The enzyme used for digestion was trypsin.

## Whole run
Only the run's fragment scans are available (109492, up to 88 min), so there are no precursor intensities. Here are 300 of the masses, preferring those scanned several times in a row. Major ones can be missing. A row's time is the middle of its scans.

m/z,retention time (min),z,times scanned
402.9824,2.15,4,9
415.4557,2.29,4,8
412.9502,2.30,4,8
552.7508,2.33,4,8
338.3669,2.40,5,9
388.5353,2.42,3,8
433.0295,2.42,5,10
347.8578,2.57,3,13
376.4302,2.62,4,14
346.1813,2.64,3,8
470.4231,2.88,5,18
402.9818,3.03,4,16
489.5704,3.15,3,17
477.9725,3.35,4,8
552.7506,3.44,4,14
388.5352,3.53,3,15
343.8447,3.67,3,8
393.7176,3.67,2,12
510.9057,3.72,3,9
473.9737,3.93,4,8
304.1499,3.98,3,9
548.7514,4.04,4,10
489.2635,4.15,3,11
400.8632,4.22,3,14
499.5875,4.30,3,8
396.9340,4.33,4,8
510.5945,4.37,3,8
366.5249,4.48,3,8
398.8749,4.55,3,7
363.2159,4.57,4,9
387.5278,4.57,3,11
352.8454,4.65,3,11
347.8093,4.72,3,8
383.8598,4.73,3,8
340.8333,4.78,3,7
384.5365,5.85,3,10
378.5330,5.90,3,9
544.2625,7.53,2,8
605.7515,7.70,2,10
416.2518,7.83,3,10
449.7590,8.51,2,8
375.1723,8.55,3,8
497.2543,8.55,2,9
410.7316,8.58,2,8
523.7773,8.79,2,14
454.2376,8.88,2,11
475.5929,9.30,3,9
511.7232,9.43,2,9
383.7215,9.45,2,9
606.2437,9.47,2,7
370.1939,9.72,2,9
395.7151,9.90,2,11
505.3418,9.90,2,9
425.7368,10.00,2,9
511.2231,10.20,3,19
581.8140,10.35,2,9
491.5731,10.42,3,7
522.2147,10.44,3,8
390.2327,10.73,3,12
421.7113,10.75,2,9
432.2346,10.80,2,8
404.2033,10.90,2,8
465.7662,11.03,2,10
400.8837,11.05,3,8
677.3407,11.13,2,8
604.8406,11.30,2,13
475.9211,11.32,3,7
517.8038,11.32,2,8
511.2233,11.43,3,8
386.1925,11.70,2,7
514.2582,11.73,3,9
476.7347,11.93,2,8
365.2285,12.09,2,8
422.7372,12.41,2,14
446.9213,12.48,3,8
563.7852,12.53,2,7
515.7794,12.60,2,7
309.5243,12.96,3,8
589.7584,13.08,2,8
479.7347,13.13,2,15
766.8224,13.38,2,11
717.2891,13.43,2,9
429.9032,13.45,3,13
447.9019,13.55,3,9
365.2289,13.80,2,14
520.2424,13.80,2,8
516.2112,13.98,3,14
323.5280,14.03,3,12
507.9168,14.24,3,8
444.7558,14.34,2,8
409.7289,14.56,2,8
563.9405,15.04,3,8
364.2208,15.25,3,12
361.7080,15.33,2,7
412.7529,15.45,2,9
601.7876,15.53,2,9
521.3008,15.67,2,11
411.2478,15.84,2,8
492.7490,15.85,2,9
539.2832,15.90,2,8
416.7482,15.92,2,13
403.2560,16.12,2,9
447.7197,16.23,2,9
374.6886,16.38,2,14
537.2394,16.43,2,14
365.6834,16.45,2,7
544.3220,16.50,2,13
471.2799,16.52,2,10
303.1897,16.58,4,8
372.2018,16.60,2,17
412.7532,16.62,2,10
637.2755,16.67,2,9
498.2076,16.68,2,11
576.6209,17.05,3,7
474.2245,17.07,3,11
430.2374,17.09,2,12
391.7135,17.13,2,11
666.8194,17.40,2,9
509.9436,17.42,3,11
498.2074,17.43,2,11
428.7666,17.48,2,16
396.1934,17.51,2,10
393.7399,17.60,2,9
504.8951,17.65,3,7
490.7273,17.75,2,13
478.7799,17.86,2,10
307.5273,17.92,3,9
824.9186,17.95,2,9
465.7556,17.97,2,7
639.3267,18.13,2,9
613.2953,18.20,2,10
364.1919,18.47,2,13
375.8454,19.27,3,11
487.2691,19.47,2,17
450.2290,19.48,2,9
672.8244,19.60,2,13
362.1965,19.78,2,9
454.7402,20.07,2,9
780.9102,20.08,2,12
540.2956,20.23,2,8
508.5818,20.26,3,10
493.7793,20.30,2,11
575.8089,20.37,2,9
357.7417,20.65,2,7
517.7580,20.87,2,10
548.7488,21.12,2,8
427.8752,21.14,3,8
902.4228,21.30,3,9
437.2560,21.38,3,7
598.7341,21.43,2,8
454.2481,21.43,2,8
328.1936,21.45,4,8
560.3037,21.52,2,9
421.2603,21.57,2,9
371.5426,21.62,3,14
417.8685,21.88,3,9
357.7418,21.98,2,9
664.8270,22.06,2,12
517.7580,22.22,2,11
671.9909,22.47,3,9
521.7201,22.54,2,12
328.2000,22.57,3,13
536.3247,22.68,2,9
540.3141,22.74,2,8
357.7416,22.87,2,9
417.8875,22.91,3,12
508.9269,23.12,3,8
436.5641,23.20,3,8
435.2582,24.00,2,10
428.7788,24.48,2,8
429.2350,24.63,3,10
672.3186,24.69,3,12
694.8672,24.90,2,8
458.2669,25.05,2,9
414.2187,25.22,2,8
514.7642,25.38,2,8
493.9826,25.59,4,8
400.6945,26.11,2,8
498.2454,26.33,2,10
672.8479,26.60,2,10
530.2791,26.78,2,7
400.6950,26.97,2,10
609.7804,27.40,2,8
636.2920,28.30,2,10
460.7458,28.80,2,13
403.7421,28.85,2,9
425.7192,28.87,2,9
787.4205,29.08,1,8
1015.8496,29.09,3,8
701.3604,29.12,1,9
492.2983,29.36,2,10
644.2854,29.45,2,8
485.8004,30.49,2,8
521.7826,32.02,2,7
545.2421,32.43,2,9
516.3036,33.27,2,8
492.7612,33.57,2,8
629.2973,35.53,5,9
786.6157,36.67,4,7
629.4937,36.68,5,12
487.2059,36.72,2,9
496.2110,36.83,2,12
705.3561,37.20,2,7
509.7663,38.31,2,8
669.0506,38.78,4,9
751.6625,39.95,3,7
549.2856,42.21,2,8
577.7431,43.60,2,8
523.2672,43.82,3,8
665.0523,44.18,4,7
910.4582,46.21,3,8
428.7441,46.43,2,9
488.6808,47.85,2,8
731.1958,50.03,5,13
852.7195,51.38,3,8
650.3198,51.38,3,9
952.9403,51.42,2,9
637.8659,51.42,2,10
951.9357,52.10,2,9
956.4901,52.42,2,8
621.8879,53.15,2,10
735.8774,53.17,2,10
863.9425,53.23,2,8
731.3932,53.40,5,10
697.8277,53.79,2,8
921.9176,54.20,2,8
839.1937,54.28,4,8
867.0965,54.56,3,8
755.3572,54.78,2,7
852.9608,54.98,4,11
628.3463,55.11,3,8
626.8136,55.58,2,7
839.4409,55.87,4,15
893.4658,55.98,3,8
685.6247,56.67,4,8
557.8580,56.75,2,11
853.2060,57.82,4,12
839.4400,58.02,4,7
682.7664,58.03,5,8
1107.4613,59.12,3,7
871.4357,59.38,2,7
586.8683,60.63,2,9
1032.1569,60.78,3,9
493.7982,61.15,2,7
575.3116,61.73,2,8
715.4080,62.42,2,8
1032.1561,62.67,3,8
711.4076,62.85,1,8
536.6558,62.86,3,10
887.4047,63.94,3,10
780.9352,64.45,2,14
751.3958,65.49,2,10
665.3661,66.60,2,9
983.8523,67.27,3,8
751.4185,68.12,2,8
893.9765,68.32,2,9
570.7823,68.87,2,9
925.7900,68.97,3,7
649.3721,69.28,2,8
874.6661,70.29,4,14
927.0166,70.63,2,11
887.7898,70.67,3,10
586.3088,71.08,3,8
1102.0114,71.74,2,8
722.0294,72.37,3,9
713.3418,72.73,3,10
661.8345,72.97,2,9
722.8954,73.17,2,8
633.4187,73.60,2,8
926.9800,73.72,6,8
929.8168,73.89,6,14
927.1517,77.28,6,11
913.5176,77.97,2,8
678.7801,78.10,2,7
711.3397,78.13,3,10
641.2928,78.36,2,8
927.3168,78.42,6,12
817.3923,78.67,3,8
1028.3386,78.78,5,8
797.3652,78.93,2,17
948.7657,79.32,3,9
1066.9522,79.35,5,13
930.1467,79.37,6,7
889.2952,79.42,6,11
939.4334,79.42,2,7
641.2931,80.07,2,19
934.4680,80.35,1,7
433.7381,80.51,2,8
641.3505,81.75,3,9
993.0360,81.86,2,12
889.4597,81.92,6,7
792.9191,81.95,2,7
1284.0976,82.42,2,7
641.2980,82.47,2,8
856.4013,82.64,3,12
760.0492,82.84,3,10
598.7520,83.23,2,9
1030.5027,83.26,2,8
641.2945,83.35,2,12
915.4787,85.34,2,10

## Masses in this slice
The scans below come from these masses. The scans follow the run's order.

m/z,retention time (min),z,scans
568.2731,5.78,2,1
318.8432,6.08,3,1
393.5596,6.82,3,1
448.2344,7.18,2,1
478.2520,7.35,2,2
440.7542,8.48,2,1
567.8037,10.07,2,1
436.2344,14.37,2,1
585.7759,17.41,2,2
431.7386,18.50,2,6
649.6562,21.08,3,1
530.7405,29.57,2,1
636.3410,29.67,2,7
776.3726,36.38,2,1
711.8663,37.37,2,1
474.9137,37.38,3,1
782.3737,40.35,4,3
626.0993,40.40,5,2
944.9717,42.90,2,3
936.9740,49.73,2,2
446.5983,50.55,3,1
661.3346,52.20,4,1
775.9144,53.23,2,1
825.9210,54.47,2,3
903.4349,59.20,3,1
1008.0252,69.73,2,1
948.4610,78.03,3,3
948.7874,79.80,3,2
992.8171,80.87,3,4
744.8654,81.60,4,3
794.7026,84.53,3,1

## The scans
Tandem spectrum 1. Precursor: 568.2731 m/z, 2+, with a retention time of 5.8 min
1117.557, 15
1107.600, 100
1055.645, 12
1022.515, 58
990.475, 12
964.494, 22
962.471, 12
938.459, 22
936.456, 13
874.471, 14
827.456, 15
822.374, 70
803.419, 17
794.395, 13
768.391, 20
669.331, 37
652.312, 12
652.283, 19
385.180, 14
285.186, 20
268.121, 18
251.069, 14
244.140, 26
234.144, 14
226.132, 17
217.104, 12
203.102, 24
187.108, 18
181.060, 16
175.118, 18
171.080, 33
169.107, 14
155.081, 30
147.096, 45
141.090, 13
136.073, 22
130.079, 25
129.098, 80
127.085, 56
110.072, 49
Ion assignments: y2 234.144; y7 803.419; y8 874.471
Best hit: NM(ox)ANNIVESK
Match probability: 0.90

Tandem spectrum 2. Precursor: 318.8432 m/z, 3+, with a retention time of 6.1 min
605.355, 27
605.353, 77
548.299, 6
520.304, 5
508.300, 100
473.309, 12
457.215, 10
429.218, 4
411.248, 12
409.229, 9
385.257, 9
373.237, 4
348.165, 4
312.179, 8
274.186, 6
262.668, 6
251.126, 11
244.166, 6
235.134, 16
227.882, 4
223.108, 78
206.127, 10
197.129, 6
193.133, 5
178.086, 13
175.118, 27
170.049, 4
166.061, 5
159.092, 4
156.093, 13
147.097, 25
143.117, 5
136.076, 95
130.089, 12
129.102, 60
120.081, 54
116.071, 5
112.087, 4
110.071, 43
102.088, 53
Ion assignments: y1 175.118; y2 274.186; y3 411.248; y3^2 206.127; y4 508.300; y5 605.353; b4-H2O 429.218; a2 223.108; int VP 197.129; immonium H 110.071; immonium R-NH3 112.087; immonium Y 136.076
Best hit: SYVPPHVR
Match probability: 0.98

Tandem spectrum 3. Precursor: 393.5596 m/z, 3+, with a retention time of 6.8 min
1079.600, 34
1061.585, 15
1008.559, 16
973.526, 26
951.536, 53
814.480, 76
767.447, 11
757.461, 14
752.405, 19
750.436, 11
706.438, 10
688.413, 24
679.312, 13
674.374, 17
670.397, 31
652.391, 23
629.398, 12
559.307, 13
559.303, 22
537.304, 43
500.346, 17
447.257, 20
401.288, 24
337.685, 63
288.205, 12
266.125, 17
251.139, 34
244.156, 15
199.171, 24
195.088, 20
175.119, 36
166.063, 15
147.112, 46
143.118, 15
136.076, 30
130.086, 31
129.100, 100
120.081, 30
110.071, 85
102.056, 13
Ion assignments: y1 175.119; y2 288.205; y3 401.288; y5 629.398; y6 757.461; y7 814.480; y8 951.536; y9 1008.559; y10 1079.600; b7 679.312; y10-H2O 1061.585; a2 143.118; int AGH 266.125; immonium E 102.056; immonium H 110.071
Best hit: VAGHGQEVLIR
Match probability: 0.99

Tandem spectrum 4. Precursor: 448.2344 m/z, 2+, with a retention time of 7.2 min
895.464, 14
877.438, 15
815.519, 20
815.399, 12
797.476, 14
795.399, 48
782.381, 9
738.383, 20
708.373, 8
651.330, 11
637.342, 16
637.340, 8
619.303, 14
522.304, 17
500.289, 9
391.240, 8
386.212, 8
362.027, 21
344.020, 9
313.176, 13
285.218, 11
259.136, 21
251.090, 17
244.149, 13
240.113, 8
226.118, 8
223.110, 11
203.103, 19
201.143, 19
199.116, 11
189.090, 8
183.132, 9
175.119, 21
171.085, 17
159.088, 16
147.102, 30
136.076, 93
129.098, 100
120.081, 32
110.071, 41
Ion assignments: y1 175.119; y4 500.289; y5 637.342; y6 708.373; b2-H2O 240.113; immonium H 110.071
Best hit: WAHDLPR selected as M+1
Match probability: 0.80

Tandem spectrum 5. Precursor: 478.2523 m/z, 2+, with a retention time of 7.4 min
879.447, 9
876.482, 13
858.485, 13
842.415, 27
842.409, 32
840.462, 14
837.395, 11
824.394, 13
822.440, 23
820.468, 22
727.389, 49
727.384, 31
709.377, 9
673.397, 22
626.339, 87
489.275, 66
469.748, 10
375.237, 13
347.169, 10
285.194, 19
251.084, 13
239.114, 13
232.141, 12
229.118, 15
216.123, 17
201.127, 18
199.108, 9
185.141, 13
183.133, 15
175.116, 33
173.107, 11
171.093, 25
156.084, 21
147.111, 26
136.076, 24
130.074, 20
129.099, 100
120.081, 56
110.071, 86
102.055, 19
Ion assignments: y1 175.116; y3 375.237; y4 489.275; y5 626.339; y6 727.384; y7 842.409; b2 229.118; y6-H2O 709.377; y7-H2O 824.394; a2 201.127; immonium H 110.071
Best hit: LDTHNSLR
Match probability: 0.99

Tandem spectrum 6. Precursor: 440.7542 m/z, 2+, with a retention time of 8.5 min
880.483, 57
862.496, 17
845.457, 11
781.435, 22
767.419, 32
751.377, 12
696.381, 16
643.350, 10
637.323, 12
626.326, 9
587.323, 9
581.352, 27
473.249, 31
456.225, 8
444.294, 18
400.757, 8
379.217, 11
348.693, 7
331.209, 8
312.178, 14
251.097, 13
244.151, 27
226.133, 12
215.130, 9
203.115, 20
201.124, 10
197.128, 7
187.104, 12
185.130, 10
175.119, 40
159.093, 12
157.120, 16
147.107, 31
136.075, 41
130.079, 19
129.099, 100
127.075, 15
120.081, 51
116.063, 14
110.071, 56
Ion assignments: y1 175.119; y3 331.209; y4 444.294; y5 581.352; y6 696.381; y6^2 348.693; y7 767.419; b2 185.130; immonium H 110.071
Best hit: IADHLVGR
Match probability: 0.99

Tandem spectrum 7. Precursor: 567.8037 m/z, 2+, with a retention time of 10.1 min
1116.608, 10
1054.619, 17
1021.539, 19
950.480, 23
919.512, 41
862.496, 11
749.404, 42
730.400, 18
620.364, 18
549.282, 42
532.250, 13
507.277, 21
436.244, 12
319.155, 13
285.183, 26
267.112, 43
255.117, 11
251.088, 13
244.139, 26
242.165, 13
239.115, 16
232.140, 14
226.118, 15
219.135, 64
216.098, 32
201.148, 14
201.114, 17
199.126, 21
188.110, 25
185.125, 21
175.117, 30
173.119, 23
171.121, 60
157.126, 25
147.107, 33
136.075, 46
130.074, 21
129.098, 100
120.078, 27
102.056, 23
Ion assignments: y4 436.244; y5 507.277; y6 620.364; y7 749.404; y8 862.496; y9 919.512; b2 216.098; immonium E 102.056
Best hit: NTGIEIASTTK
Match probability: 0.99

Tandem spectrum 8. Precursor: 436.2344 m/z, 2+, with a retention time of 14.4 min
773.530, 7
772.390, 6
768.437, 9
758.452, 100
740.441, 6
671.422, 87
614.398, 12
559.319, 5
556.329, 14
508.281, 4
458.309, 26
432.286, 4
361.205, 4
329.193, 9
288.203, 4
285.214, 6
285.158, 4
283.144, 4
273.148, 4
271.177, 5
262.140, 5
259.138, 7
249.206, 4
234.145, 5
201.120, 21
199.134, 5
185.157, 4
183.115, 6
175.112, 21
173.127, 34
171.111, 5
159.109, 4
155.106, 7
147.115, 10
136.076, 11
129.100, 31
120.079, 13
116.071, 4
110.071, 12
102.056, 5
Ion assignments: y1 147.115; y2 262.140; y3 361.205; y4 508.281; y6 772.390; b2 201.120; b2-H2O 183.115; a2 173.127; immonium F 120.079; immonium Y 136.076
Best hit: VTYFVDK
Match probability: 0.90

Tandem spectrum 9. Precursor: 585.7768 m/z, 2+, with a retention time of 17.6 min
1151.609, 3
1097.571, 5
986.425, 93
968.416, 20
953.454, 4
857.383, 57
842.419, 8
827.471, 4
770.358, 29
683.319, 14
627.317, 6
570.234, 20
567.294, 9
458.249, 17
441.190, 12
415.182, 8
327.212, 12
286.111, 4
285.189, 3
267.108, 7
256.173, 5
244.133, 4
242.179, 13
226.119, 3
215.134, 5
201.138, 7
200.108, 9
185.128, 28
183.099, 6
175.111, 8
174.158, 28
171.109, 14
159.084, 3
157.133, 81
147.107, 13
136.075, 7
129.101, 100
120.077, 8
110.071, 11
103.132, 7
Ion assignments: y3 441.190; y4 570.234; y5 683.319; y7 857.383; y8 986.425; b2 185.128; y8-H2O 968.416; a2 157.133; immonium Y 136.075
Best hit: AIESSIEYCR
Match probability: 0.99

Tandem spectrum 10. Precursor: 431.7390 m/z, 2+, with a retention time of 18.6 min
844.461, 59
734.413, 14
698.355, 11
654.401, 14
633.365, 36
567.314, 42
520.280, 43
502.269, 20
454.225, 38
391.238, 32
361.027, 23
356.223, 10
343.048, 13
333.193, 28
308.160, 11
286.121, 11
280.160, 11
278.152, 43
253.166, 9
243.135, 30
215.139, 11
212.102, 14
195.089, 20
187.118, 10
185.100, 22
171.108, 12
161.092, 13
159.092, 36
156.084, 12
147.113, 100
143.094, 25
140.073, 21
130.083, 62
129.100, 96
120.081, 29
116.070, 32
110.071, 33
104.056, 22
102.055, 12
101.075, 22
Ion assignments: y1 147.113; y2 278.152; y3 391.238; y4 520.280; y5 633.365; y6 734.413; y4-H2O 502.269; b2-H2O 212.102; b4-H2O 454.225; b5-H2O 567.314; b6-H2O 698.355; immonium E 102.055
Best hit: QTLELMK
Match probability: 0.99

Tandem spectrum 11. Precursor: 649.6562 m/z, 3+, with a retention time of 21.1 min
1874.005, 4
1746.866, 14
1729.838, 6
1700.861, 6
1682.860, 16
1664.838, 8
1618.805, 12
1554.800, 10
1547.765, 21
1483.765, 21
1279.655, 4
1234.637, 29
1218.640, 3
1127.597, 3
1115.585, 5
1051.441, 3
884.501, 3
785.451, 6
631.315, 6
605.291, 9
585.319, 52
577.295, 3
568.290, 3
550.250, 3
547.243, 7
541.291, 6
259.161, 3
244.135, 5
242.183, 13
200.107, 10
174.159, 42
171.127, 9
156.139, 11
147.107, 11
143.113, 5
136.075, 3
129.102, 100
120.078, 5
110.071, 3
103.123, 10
Ion assignments: none made
Best hit: unknown

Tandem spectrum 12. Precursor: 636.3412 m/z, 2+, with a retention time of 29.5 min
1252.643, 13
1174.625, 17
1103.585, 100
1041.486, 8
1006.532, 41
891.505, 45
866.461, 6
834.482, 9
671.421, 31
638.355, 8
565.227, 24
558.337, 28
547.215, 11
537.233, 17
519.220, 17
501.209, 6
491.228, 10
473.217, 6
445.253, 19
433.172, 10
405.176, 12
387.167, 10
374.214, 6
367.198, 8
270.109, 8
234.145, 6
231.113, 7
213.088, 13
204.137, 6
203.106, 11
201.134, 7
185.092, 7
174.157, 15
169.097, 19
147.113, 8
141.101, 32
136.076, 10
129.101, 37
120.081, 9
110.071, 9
Ion assignments: y3 374.214; y4 445.253; y5 558.337; y6 671.421; y7 834.482; y8 891.505; y9 1006.532; y10 1103.585; y11 1174.625; b2 169.097; a2 141.101; int PD-CO 185.092; int PD 213.088; int PDG 270.109; int PDGY 433.172; immonium Y 136.076
Best hit: PAPDGYLLAAQR
Match probability: 0.99

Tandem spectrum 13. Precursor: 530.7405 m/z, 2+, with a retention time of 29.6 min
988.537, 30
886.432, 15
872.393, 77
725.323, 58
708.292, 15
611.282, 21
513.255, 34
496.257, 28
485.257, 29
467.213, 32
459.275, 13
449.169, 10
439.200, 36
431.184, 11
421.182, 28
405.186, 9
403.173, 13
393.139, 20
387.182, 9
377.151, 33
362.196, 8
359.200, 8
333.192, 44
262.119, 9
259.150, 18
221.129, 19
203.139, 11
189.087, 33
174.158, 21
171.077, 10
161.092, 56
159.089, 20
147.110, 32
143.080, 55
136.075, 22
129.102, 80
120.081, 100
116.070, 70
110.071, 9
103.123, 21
Ion assignments: y1 147.110; y2 333.192; y3 496.257; y4 611.282; y5 725.323; y6 872.393; b2 189.087; y1-H2O 129.102; y5-NH3 708.292; b2-H2O 171.077; a2 161.092; int FN 262.119; int NDY 393.139; immonium F 120.081; immonium Y 136.075; immonium W 159.089
Best hit: STFNDYWK
Match probability: 0.99

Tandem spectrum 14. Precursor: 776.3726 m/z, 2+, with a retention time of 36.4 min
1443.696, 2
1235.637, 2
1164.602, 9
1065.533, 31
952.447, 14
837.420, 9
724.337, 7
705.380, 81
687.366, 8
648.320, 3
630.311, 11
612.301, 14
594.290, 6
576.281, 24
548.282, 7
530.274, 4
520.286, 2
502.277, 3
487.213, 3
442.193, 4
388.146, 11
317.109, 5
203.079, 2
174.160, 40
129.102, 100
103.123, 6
Ion assignments: y6 724.337; y7 837.420; y8 952.447; y9 1065.533; y10 1164.602; y11 1235.637; b3 317.109; b4 388.146; b5 487.213
Best hit: SDNAVLDINSSNFR
Match probability: 0.90

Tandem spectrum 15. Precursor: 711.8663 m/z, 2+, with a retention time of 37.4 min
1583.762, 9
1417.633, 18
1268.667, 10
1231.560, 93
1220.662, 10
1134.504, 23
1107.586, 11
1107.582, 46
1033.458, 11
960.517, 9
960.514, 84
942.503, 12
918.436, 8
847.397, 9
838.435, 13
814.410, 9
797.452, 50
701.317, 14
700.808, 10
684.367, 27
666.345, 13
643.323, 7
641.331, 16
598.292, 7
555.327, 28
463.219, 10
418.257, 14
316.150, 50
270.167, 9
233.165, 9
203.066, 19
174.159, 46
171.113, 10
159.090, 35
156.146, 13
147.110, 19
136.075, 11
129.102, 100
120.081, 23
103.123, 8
Ion assignments: y1 147.110; y5 555.327; y6 684.367; y7 797.452; y8 960.514; y9 1107.582; y10 1220.662; b2 203.066; b3 316.150; b4 463.219; y1-H2O 129.102; y8-H2O 942.503; immonium F 120.081; immonium Y 136.075
Best hit: SDLFYLEHGTLK
Match probability: 0.99

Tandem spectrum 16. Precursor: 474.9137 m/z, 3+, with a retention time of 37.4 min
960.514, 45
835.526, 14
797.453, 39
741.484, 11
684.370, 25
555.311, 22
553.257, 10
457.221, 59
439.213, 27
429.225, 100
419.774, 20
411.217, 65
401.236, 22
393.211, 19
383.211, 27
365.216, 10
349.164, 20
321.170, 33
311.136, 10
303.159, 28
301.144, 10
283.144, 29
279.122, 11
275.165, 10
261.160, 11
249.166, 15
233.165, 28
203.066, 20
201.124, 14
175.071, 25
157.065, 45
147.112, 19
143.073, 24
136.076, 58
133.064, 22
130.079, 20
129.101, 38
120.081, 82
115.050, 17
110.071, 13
Same neutral mass as scan 15, in a different charge state and at about the same time. Shared peaks include scan 15's b2, y1, y6, y7 and y8.
Ion assignments: y1 147.112; y6 684.370; y7 797.453; y8 960.514; b2 203.066; y1-H2O 129.101; y4-NH3 401.236; y4-NH3^2 201.124; a2 175.071; immonium H 110.071; immonium F 120.081; immonium Y 136.076
Best hit: SDLFYLEHGTLK
Match probability: 0.90

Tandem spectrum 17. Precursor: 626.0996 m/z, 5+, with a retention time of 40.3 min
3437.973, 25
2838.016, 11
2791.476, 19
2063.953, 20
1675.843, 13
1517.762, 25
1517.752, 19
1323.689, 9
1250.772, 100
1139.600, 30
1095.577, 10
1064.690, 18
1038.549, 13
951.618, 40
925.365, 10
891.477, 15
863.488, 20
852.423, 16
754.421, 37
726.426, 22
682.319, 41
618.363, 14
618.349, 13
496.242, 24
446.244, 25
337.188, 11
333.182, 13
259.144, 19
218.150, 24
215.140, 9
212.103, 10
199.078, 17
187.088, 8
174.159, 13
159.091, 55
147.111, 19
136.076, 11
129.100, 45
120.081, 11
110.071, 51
Ion assignments: y1 147.111; y2 218.150; y3 333.182; y4 496.242; y5 682.319; y7 852.423; b7 754.421; b8 891.477; b8^2 446.244; b9 1038.549; b10 1139.600; b12 1323.689; b14 1517.762; b18 2063.953; a7 726.426; a8 863.488; int PN 212.103; immonium H 110.071; immonium F 120.081; immonium Y 136.076; immonium W 159.091
Best hit: SLNRPSVHFTPSHGWMNDPNGLWYDAK
Match probability: 0.99

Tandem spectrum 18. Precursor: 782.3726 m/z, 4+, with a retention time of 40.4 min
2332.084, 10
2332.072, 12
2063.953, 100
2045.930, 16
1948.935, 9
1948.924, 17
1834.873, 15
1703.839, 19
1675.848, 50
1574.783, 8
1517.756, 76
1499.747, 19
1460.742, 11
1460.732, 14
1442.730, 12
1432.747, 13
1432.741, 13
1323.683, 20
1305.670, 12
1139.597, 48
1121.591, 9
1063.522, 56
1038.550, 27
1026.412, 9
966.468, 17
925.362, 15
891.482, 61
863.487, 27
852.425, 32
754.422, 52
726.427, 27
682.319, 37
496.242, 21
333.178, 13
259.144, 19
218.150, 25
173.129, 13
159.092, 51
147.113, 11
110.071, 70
The same neutral mass as scan 17, at another charge and at about the same time. Recurring here: scan 17's b14, b18, y1, y2, y3, y4, y5 and y7.
Ion assignments: y1 147.113; y2 218.150; y3 333.178; y4 496.242; y5 682.319; y7 852.425; y8 966.468; y9 1063.522; b7 754.422; b8 891.482; b9 1038.550; b10 1139.597; b12 1323.683; b13 1460.742; b14 1517.756; b15 1703.839; b16 1834.873; b17 1948.924; b18 2063.953; b21 2332.072; b10-H2O 1121.591; b12-H2O 1305.670; b13-H2O 1442.730; b14-H2O 1499.747; b18-H2O 2045.930; a2 173.129; a7 726.427; a8 863.487; a13 1432.747; a15 1675.848; immonium H 110.071; immonium W 159.092
Best hit: SLNRPSVHFTPSHGWMNDPNGLWYDAK
Match probability: 0.99

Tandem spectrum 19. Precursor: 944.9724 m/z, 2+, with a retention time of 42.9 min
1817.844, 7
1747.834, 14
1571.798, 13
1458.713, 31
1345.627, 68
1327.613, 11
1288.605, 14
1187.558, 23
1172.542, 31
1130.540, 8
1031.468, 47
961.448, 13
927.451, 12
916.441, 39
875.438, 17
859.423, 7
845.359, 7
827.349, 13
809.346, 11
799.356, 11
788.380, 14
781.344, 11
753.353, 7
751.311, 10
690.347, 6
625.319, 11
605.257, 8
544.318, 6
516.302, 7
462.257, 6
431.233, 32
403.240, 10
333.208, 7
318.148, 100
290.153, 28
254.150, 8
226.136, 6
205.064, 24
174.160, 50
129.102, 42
Ion assignments: y4 462.257; y5 625.319; y6 788.380; y7 859.423; y8 916.441; y9 1031.468; y10 1130.540; y11 1187.558; y12 1288.605; y13 1345.627; y14 1458.713; y15 1571.798; b2 205.064; b3 318.148; b4 431.233; b5 544.318; y1-H2O 129.102; y13-H2O 1327.613; b3-CH4SO 254.150; a3 290.153; a4 403.240
Best hit: M(ox)GIIIGTGVN(deam)GAYYESVK
Match probability: 0.99

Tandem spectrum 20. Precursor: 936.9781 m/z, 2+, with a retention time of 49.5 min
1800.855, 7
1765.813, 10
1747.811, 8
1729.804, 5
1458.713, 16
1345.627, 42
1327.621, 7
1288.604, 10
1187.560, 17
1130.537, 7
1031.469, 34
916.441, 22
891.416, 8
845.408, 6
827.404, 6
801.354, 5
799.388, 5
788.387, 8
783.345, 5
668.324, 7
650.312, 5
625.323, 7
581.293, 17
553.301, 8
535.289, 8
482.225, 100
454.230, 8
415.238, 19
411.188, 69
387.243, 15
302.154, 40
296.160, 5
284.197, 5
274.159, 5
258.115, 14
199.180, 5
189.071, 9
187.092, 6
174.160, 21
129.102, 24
Against scan 19, the neutral mass is about 15.99 Da lighter. Recurring here: scan 19's y6, y8, y9, y10, y11, y12, y13 and y14. Moved by the same mass: that scan's b2 to 189.071, b3 to 302.154, b4 to 415.238.
Ion assignments: y5 625.323; y6 788.387; y8 916.441; y9 1031.469; y10 1130.537; y11 1187.560; y12 1288.604; y13 1345.627; y14 1458.713; b2 189.071; b3 302.154; b4 415.238; y1-H2O 129.102; y13-H2O 1327.621; a3 274.159; a4 387.243; int GII 284.197
Best hit: MGIIIGTGVN(deam)GAYYESVK
Match probability: 0.99

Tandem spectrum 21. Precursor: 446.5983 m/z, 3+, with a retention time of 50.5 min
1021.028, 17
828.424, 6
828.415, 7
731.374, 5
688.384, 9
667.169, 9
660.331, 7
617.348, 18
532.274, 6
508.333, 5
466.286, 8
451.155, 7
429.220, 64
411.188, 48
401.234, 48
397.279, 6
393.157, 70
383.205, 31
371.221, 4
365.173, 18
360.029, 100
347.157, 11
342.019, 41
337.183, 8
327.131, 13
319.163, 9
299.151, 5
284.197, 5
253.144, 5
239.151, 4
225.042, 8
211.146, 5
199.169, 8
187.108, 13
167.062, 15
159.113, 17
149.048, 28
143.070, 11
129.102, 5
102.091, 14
Ion assignments: y4 532.274; y5 660.331; y6 731.374; y7 828.424; b4 397.279
Best hit: LLIGLPAQDELR
Match probability: 0.90

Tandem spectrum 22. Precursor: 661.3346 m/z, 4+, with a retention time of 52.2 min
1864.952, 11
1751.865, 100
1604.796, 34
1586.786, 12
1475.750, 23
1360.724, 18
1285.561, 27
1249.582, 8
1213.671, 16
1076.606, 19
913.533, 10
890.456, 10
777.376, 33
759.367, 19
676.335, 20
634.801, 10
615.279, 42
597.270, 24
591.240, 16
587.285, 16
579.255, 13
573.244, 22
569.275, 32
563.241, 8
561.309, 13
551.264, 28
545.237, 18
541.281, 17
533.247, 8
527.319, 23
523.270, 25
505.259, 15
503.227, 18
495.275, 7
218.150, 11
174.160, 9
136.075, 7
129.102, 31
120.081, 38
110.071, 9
Ion assignments: y2 218.150; y8 913.533; y9 1076.606; y10 1213.671; y11 1360.724; y12 1475.750; y13 1604.796; y14 1751.865; y15 1864.952; b5 561.309; b6 676.335; b7 777.376; b8 890.456; y1-H2O 129.102; y13-H2O 1586.786; b7-H2O 759.367; immonium H 110.071; immonium F 120.081; immonium Y 136.075
Best hit: KEFGVDTIFEDFHYEEKPLVAK selected as M+1
Match probability: 0.99

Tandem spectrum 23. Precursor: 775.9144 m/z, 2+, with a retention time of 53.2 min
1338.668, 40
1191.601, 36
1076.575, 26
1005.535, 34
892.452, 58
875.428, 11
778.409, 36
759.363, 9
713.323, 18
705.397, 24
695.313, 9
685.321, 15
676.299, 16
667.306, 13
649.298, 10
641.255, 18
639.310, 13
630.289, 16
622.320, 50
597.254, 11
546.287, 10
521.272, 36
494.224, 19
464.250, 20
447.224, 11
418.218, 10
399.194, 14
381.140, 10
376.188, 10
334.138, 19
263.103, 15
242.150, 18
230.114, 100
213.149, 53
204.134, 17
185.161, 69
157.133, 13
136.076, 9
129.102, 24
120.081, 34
Ion assignments: y2 204.134; y4 464.250; y5 521.272; y6 622.320; y8 778.409; y9 892.452; y10 1005.535; y11 1076.575; y12 1191.601; y13 1338.668; b5 546.287; y1-H2O 129.102; y4-NH3 447.224; y9-NH3 875.428; int FD 263.103; int FDA 334.138; int LFD 376.188; immonium F 120.081; immonium Y 136.076
Best hit: VLFDALNGVTGPYGK
Match probability: 0.99

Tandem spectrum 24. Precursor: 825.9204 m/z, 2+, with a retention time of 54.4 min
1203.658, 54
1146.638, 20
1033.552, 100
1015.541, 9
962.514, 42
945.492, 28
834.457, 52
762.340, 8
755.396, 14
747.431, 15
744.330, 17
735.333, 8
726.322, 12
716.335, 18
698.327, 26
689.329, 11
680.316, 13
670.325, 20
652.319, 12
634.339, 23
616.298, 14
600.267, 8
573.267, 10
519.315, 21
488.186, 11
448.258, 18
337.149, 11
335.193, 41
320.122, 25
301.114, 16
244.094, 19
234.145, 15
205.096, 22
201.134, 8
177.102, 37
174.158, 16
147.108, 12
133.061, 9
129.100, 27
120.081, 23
Ion assignments: y2 234.145; y3 335.193; y5 519.315; y6 634.339; y7 747.431; y8 834.457; y9 962.514; y10 1033.552; y11 1146.638; y12 1203.658; b2 205.096; b3 320.122; b7 689.329; y9-NH3 945.492; y10-H2O 1015.541; a2 177.102; int DQ 244.094; int DQG 301.114; immonium F 120.081
Best hit: GFDQGLAQSLDAITSK
Match probability: 0.99

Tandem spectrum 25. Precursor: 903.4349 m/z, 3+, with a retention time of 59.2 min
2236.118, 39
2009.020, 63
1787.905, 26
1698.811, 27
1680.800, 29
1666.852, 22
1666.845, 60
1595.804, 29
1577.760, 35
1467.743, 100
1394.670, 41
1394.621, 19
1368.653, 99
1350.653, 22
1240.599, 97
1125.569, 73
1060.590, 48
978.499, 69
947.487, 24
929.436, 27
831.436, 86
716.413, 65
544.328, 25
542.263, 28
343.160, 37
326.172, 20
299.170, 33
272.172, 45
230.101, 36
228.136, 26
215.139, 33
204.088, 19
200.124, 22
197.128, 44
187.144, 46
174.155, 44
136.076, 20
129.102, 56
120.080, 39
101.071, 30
Ion assignments: y2 272.172; y5 544.328; y7 716.413; y8 831.436; y9 978.499; y10 1125.569; y11 1240.599; y12 1368.653; y13 1467.743; y14 1595.804; y15 1666.845; y17^2 947.487; y18 2009.020; y20 2236.118; b2 215.139; b8 929.436; y12-H2O 1350.653; y14-H2O 1577.760; b2-H2O 197.128; b3-H2O 326.172; a2 187.144; int NI 228.136; immonium Q 101.071; immonium F 120.080
Best hit: LTEENIDNLAQVQDFFDATSGKPR
Match probability: 0.90

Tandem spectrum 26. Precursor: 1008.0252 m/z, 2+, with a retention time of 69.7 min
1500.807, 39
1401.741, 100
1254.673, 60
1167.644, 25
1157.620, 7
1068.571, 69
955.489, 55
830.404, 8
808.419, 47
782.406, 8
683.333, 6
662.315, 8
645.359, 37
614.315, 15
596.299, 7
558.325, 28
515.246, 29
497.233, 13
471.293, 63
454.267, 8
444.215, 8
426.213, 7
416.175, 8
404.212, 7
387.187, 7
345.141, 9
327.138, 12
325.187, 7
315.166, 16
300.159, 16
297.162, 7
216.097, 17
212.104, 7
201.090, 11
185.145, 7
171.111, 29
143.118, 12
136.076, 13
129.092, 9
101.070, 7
Ion assignments: y4 471.293; y5 558.325; y6 645.359; y7 808.419; y8 955.489; y9 1068.571; y10 1167.644; y11 1254.673; y12 1401.741; y13 1500.807; b2 171.111; b3 300.159; b4 387.187; b5 515.246; b6 614.315; y4-NH3 454.267; b5-H2O 497.233; b6-H2O 596.299; b8-H2O 830.404; a2 143.118; int PN 212.104; int SQ 216.097; int SQV 315.166; int PNL 325.187; int ESQ 345.141; int AESQ 416.175; immonium Q 101.070; immonium Y 136.076
Best hit: VAESQVFSVLFYSSPNLK
Match probability: 0.99

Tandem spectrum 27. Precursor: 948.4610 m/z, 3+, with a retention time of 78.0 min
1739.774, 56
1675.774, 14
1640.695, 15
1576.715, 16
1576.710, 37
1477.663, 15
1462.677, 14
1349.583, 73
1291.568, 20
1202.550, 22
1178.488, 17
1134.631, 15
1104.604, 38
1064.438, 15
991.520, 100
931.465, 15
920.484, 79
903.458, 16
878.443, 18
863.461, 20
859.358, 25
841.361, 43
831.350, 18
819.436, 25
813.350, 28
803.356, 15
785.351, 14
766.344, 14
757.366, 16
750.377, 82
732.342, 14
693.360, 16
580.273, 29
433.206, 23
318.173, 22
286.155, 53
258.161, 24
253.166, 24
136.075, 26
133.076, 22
Ion assignments: y4 433.206; y5 580.273; y6 693.360; y7 750.377; y8 863.461; y9 920.484; y10 991.520; y11 1104.604; b2 286.155; b10 1202.550; b11 1349.583; b12 1462.677; b13 1576.710; b14 1739.774; y9-NH3 903.458; b14-CH4SO 1675.774; a2 258.161; immonium Y 136.075
Best hit: VWLSFTHDTDM(ox)INYLAGIGLFDNGK
Match probability: 0.99

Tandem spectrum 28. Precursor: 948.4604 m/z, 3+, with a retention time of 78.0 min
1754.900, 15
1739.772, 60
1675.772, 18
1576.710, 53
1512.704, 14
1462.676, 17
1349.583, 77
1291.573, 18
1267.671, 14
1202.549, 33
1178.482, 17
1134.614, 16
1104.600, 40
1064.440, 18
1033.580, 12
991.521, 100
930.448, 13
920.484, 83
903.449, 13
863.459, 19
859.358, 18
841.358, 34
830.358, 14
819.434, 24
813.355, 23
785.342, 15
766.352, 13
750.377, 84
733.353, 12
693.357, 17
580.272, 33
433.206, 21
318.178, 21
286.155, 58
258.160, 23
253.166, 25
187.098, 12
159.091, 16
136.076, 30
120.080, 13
Same precursor as scan 27 and at about the same time. The peaks in common include that scan's y4, y5, y6, y7, y8, y9, y10 and y11.
Ion assignments: y3 318.178; y4 433.206; y5 580.272; y6 693.357; y7 750.377; y8 863.459; y9 920.484; y10 991.521; y11 1104.600; y12 1267.671; b2 286.155; b10 1202.549; b11 1349.583; b12 1462.676; b13 1576.710; b14 1739.772; y7-NH3 733.353; y9-NH3 903.449; b13-CH4SO 1512.704; b14-CH4SO 1675.772; a2 258.160; immonium F 120.080; immonium Y 136.076; immonium W 159.091
Best hit: VWLSFTHDTDM(ox)INYLAGIGLFDNGK
Match probability: 0.99

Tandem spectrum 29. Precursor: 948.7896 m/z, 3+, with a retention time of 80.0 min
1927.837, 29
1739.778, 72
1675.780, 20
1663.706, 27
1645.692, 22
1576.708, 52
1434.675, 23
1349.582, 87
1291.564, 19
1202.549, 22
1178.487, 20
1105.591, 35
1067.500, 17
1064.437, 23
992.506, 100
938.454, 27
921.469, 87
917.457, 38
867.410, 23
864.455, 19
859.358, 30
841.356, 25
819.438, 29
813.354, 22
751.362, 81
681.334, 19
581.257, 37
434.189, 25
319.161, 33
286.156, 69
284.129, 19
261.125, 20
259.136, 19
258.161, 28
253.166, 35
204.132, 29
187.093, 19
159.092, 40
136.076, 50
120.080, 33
Relative to scan 27, the neutral mass is about 0.99 Da heavier. Recurring here: that scan's b2, b10, b11, b13 and b14. Moved by the same mass: scan 27's y4 to 434.189, y5 to 581.257, y7 to 751.362, y8 to 864.455, y9 to 921.469.
Ion assignments: y2 204.132; y3 319.161; y4 434.189; y5 581.257; y7 751.362; y8 864.455; y9 921.469; y10 992.506; y11 1105.591; b2 286.156; b10 1202.549; b11 1349.582; b13 1576.708; b14 1739.778; b14-CH4SO 1675.780; b19-NH3^2 1067.500; a2 258.161; int M(ox)I 261.125; immonium F 120.080; immonium Y 136.076; immonium W 159.092
Best hit: VWLSFTHDTDM(ox)INYLAGIGLFDN(deam)GK
Match probability: 0.98

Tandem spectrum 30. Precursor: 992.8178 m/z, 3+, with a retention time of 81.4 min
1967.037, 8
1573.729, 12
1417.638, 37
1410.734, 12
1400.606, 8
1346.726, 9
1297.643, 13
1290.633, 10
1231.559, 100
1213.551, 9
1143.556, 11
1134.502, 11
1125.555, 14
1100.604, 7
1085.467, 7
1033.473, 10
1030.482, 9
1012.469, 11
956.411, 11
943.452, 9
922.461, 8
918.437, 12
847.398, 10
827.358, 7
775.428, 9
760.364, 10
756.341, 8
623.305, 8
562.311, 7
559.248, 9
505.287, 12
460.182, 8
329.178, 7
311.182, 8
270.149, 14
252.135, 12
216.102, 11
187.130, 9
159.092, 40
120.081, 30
Ion assignments: y5 623.305; y6 760.364; y7 847.398; y8 918.437; y9 1033.473; y10 1134.502; y11 1231.559; y12 1417.638; y14 1573.729; b10 943.452; b11 1030.482; b12 1143.556; b13 1290.633; y10-NH3^2 559.248; y11-H2O 1213.551; y12-NH3 1400.606; b11-H2O 1012.469; b12-H2O 1125.555; immonium F 120.081; immonium W 159.092
Best hit: LGPAAEEAGFSIFLGVWPTDASHFAEEK
Match probability: 0.90

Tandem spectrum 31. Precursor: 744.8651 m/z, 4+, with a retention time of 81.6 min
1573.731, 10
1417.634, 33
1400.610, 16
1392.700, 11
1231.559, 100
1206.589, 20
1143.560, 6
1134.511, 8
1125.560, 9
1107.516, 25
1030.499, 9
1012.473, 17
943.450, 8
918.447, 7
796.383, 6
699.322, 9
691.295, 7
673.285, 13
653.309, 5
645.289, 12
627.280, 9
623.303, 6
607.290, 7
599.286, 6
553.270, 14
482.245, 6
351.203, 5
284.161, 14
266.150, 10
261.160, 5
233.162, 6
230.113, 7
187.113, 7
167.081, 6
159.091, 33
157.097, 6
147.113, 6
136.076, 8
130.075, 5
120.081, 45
Same neutral mass as scan 30, at another charge and at about the same time. The peaks in common include scan 30's b10, b12, y5, y10, y11, y12 and y14.
Ion assignments: y1 147.113; y5 623.303; y10 1134.511; y11 1231.559; y12 1417.634; y14 1573.731; b9 796.383; b10 943.450; b12 1143.560; y12-NH3 1400.610; b11-H2O 1012.473; b12-H2O 1125.560; int GV 157.097; int IF 261.160; immonium F 120.081; immonium W 159.091
Best hit: LGPAAEEAGFSIFLGVWPTDASHFAEEK
Match probability: 0.90

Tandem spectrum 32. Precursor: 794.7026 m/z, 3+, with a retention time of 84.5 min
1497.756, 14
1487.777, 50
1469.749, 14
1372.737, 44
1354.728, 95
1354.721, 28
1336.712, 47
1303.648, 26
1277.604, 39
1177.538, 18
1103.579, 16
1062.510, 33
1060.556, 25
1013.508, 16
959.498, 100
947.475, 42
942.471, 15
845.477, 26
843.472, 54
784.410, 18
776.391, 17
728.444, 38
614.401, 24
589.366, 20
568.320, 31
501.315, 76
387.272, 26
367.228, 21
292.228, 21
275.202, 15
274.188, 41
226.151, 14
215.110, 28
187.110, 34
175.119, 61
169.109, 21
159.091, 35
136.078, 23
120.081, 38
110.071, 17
Ion assignments: y1 175.119; y6 784.410; y7 947.475; y8 1060.556; y10 1303.648; immonium H 110.071; immonium F 120.081; immonium Y 136.078; immonium W 159.091
Best hit: MDDEVP(ox)EFVGWIYFDLHPR selected as M+1
Match probability: 0.45
Other candidates: M(ox)DDEVPEFVGWIYFDLHPR selected as M+1 [0.30]
The peaks do not settle the modification site.

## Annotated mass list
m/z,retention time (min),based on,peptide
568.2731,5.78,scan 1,NM(ox)ANNIVESK
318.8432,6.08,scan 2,SYVPPHVR
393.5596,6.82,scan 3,VAGHGQEVLIR
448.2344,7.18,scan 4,WAHDLPR selected as M+1 (uncertain)
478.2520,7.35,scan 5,LDTHNSLR
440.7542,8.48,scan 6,IADHLVGR
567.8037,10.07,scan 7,NTGIEIASTTK
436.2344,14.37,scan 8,VTYFVDK
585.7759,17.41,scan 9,AIESSIEYCR
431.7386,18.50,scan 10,QTLELMK
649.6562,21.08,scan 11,unlabelled
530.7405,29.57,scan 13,STFNDYWK
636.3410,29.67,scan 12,PAPDGYLLAAQR
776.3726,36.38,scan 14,SDNAVLDINSSNFR
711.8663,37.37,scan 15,SDLFYLEHGTLK
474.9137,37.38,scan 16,SDLFYLEHGTLK
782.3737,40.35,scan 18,SLNRPSVHFTPSHGWMNDPNGLWYDAK
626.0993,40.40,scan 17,SLNRPSVHFTPSHGWMNDPNGLWYDAK
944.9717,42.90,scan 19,M(ox)GIIIGTGVN(deam)GAYYESVK
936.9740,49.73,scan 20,MGIIIGTGVN(deam)GAYYESVK
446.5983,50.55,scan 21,LLIGLPAQDELR
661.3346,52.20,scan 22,KEFGVDTIFEDFHYEEKPLVAK selected as M+1
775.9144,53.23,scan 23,VLFDALNGVTGPYGK
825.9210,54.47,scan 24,GFDQGLAQSLDAITSK
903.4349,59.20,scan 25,LTEENIDNLAQVQDFFDATSGKPR
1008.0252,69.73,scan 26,VAESQVFSVLFYSSPNLK
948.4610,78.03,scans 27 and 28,VWLSFTHDTDM(ox)INYLAGIGLFDNGK
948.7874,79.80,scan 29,VWLSFTHDTDM(ox)INYLAGIGLFDN(deam)GK
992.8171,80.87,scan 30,LGPAAEEAGFSIFLGVWPTDASHFAEEK
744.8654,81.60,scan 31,LGPAAEEAGFSIFLGVWPTDASHFAEEK
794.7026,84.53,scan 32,MDDEVP(ox)EFVGWIYFDLHPR selected as M+1 (only a guess)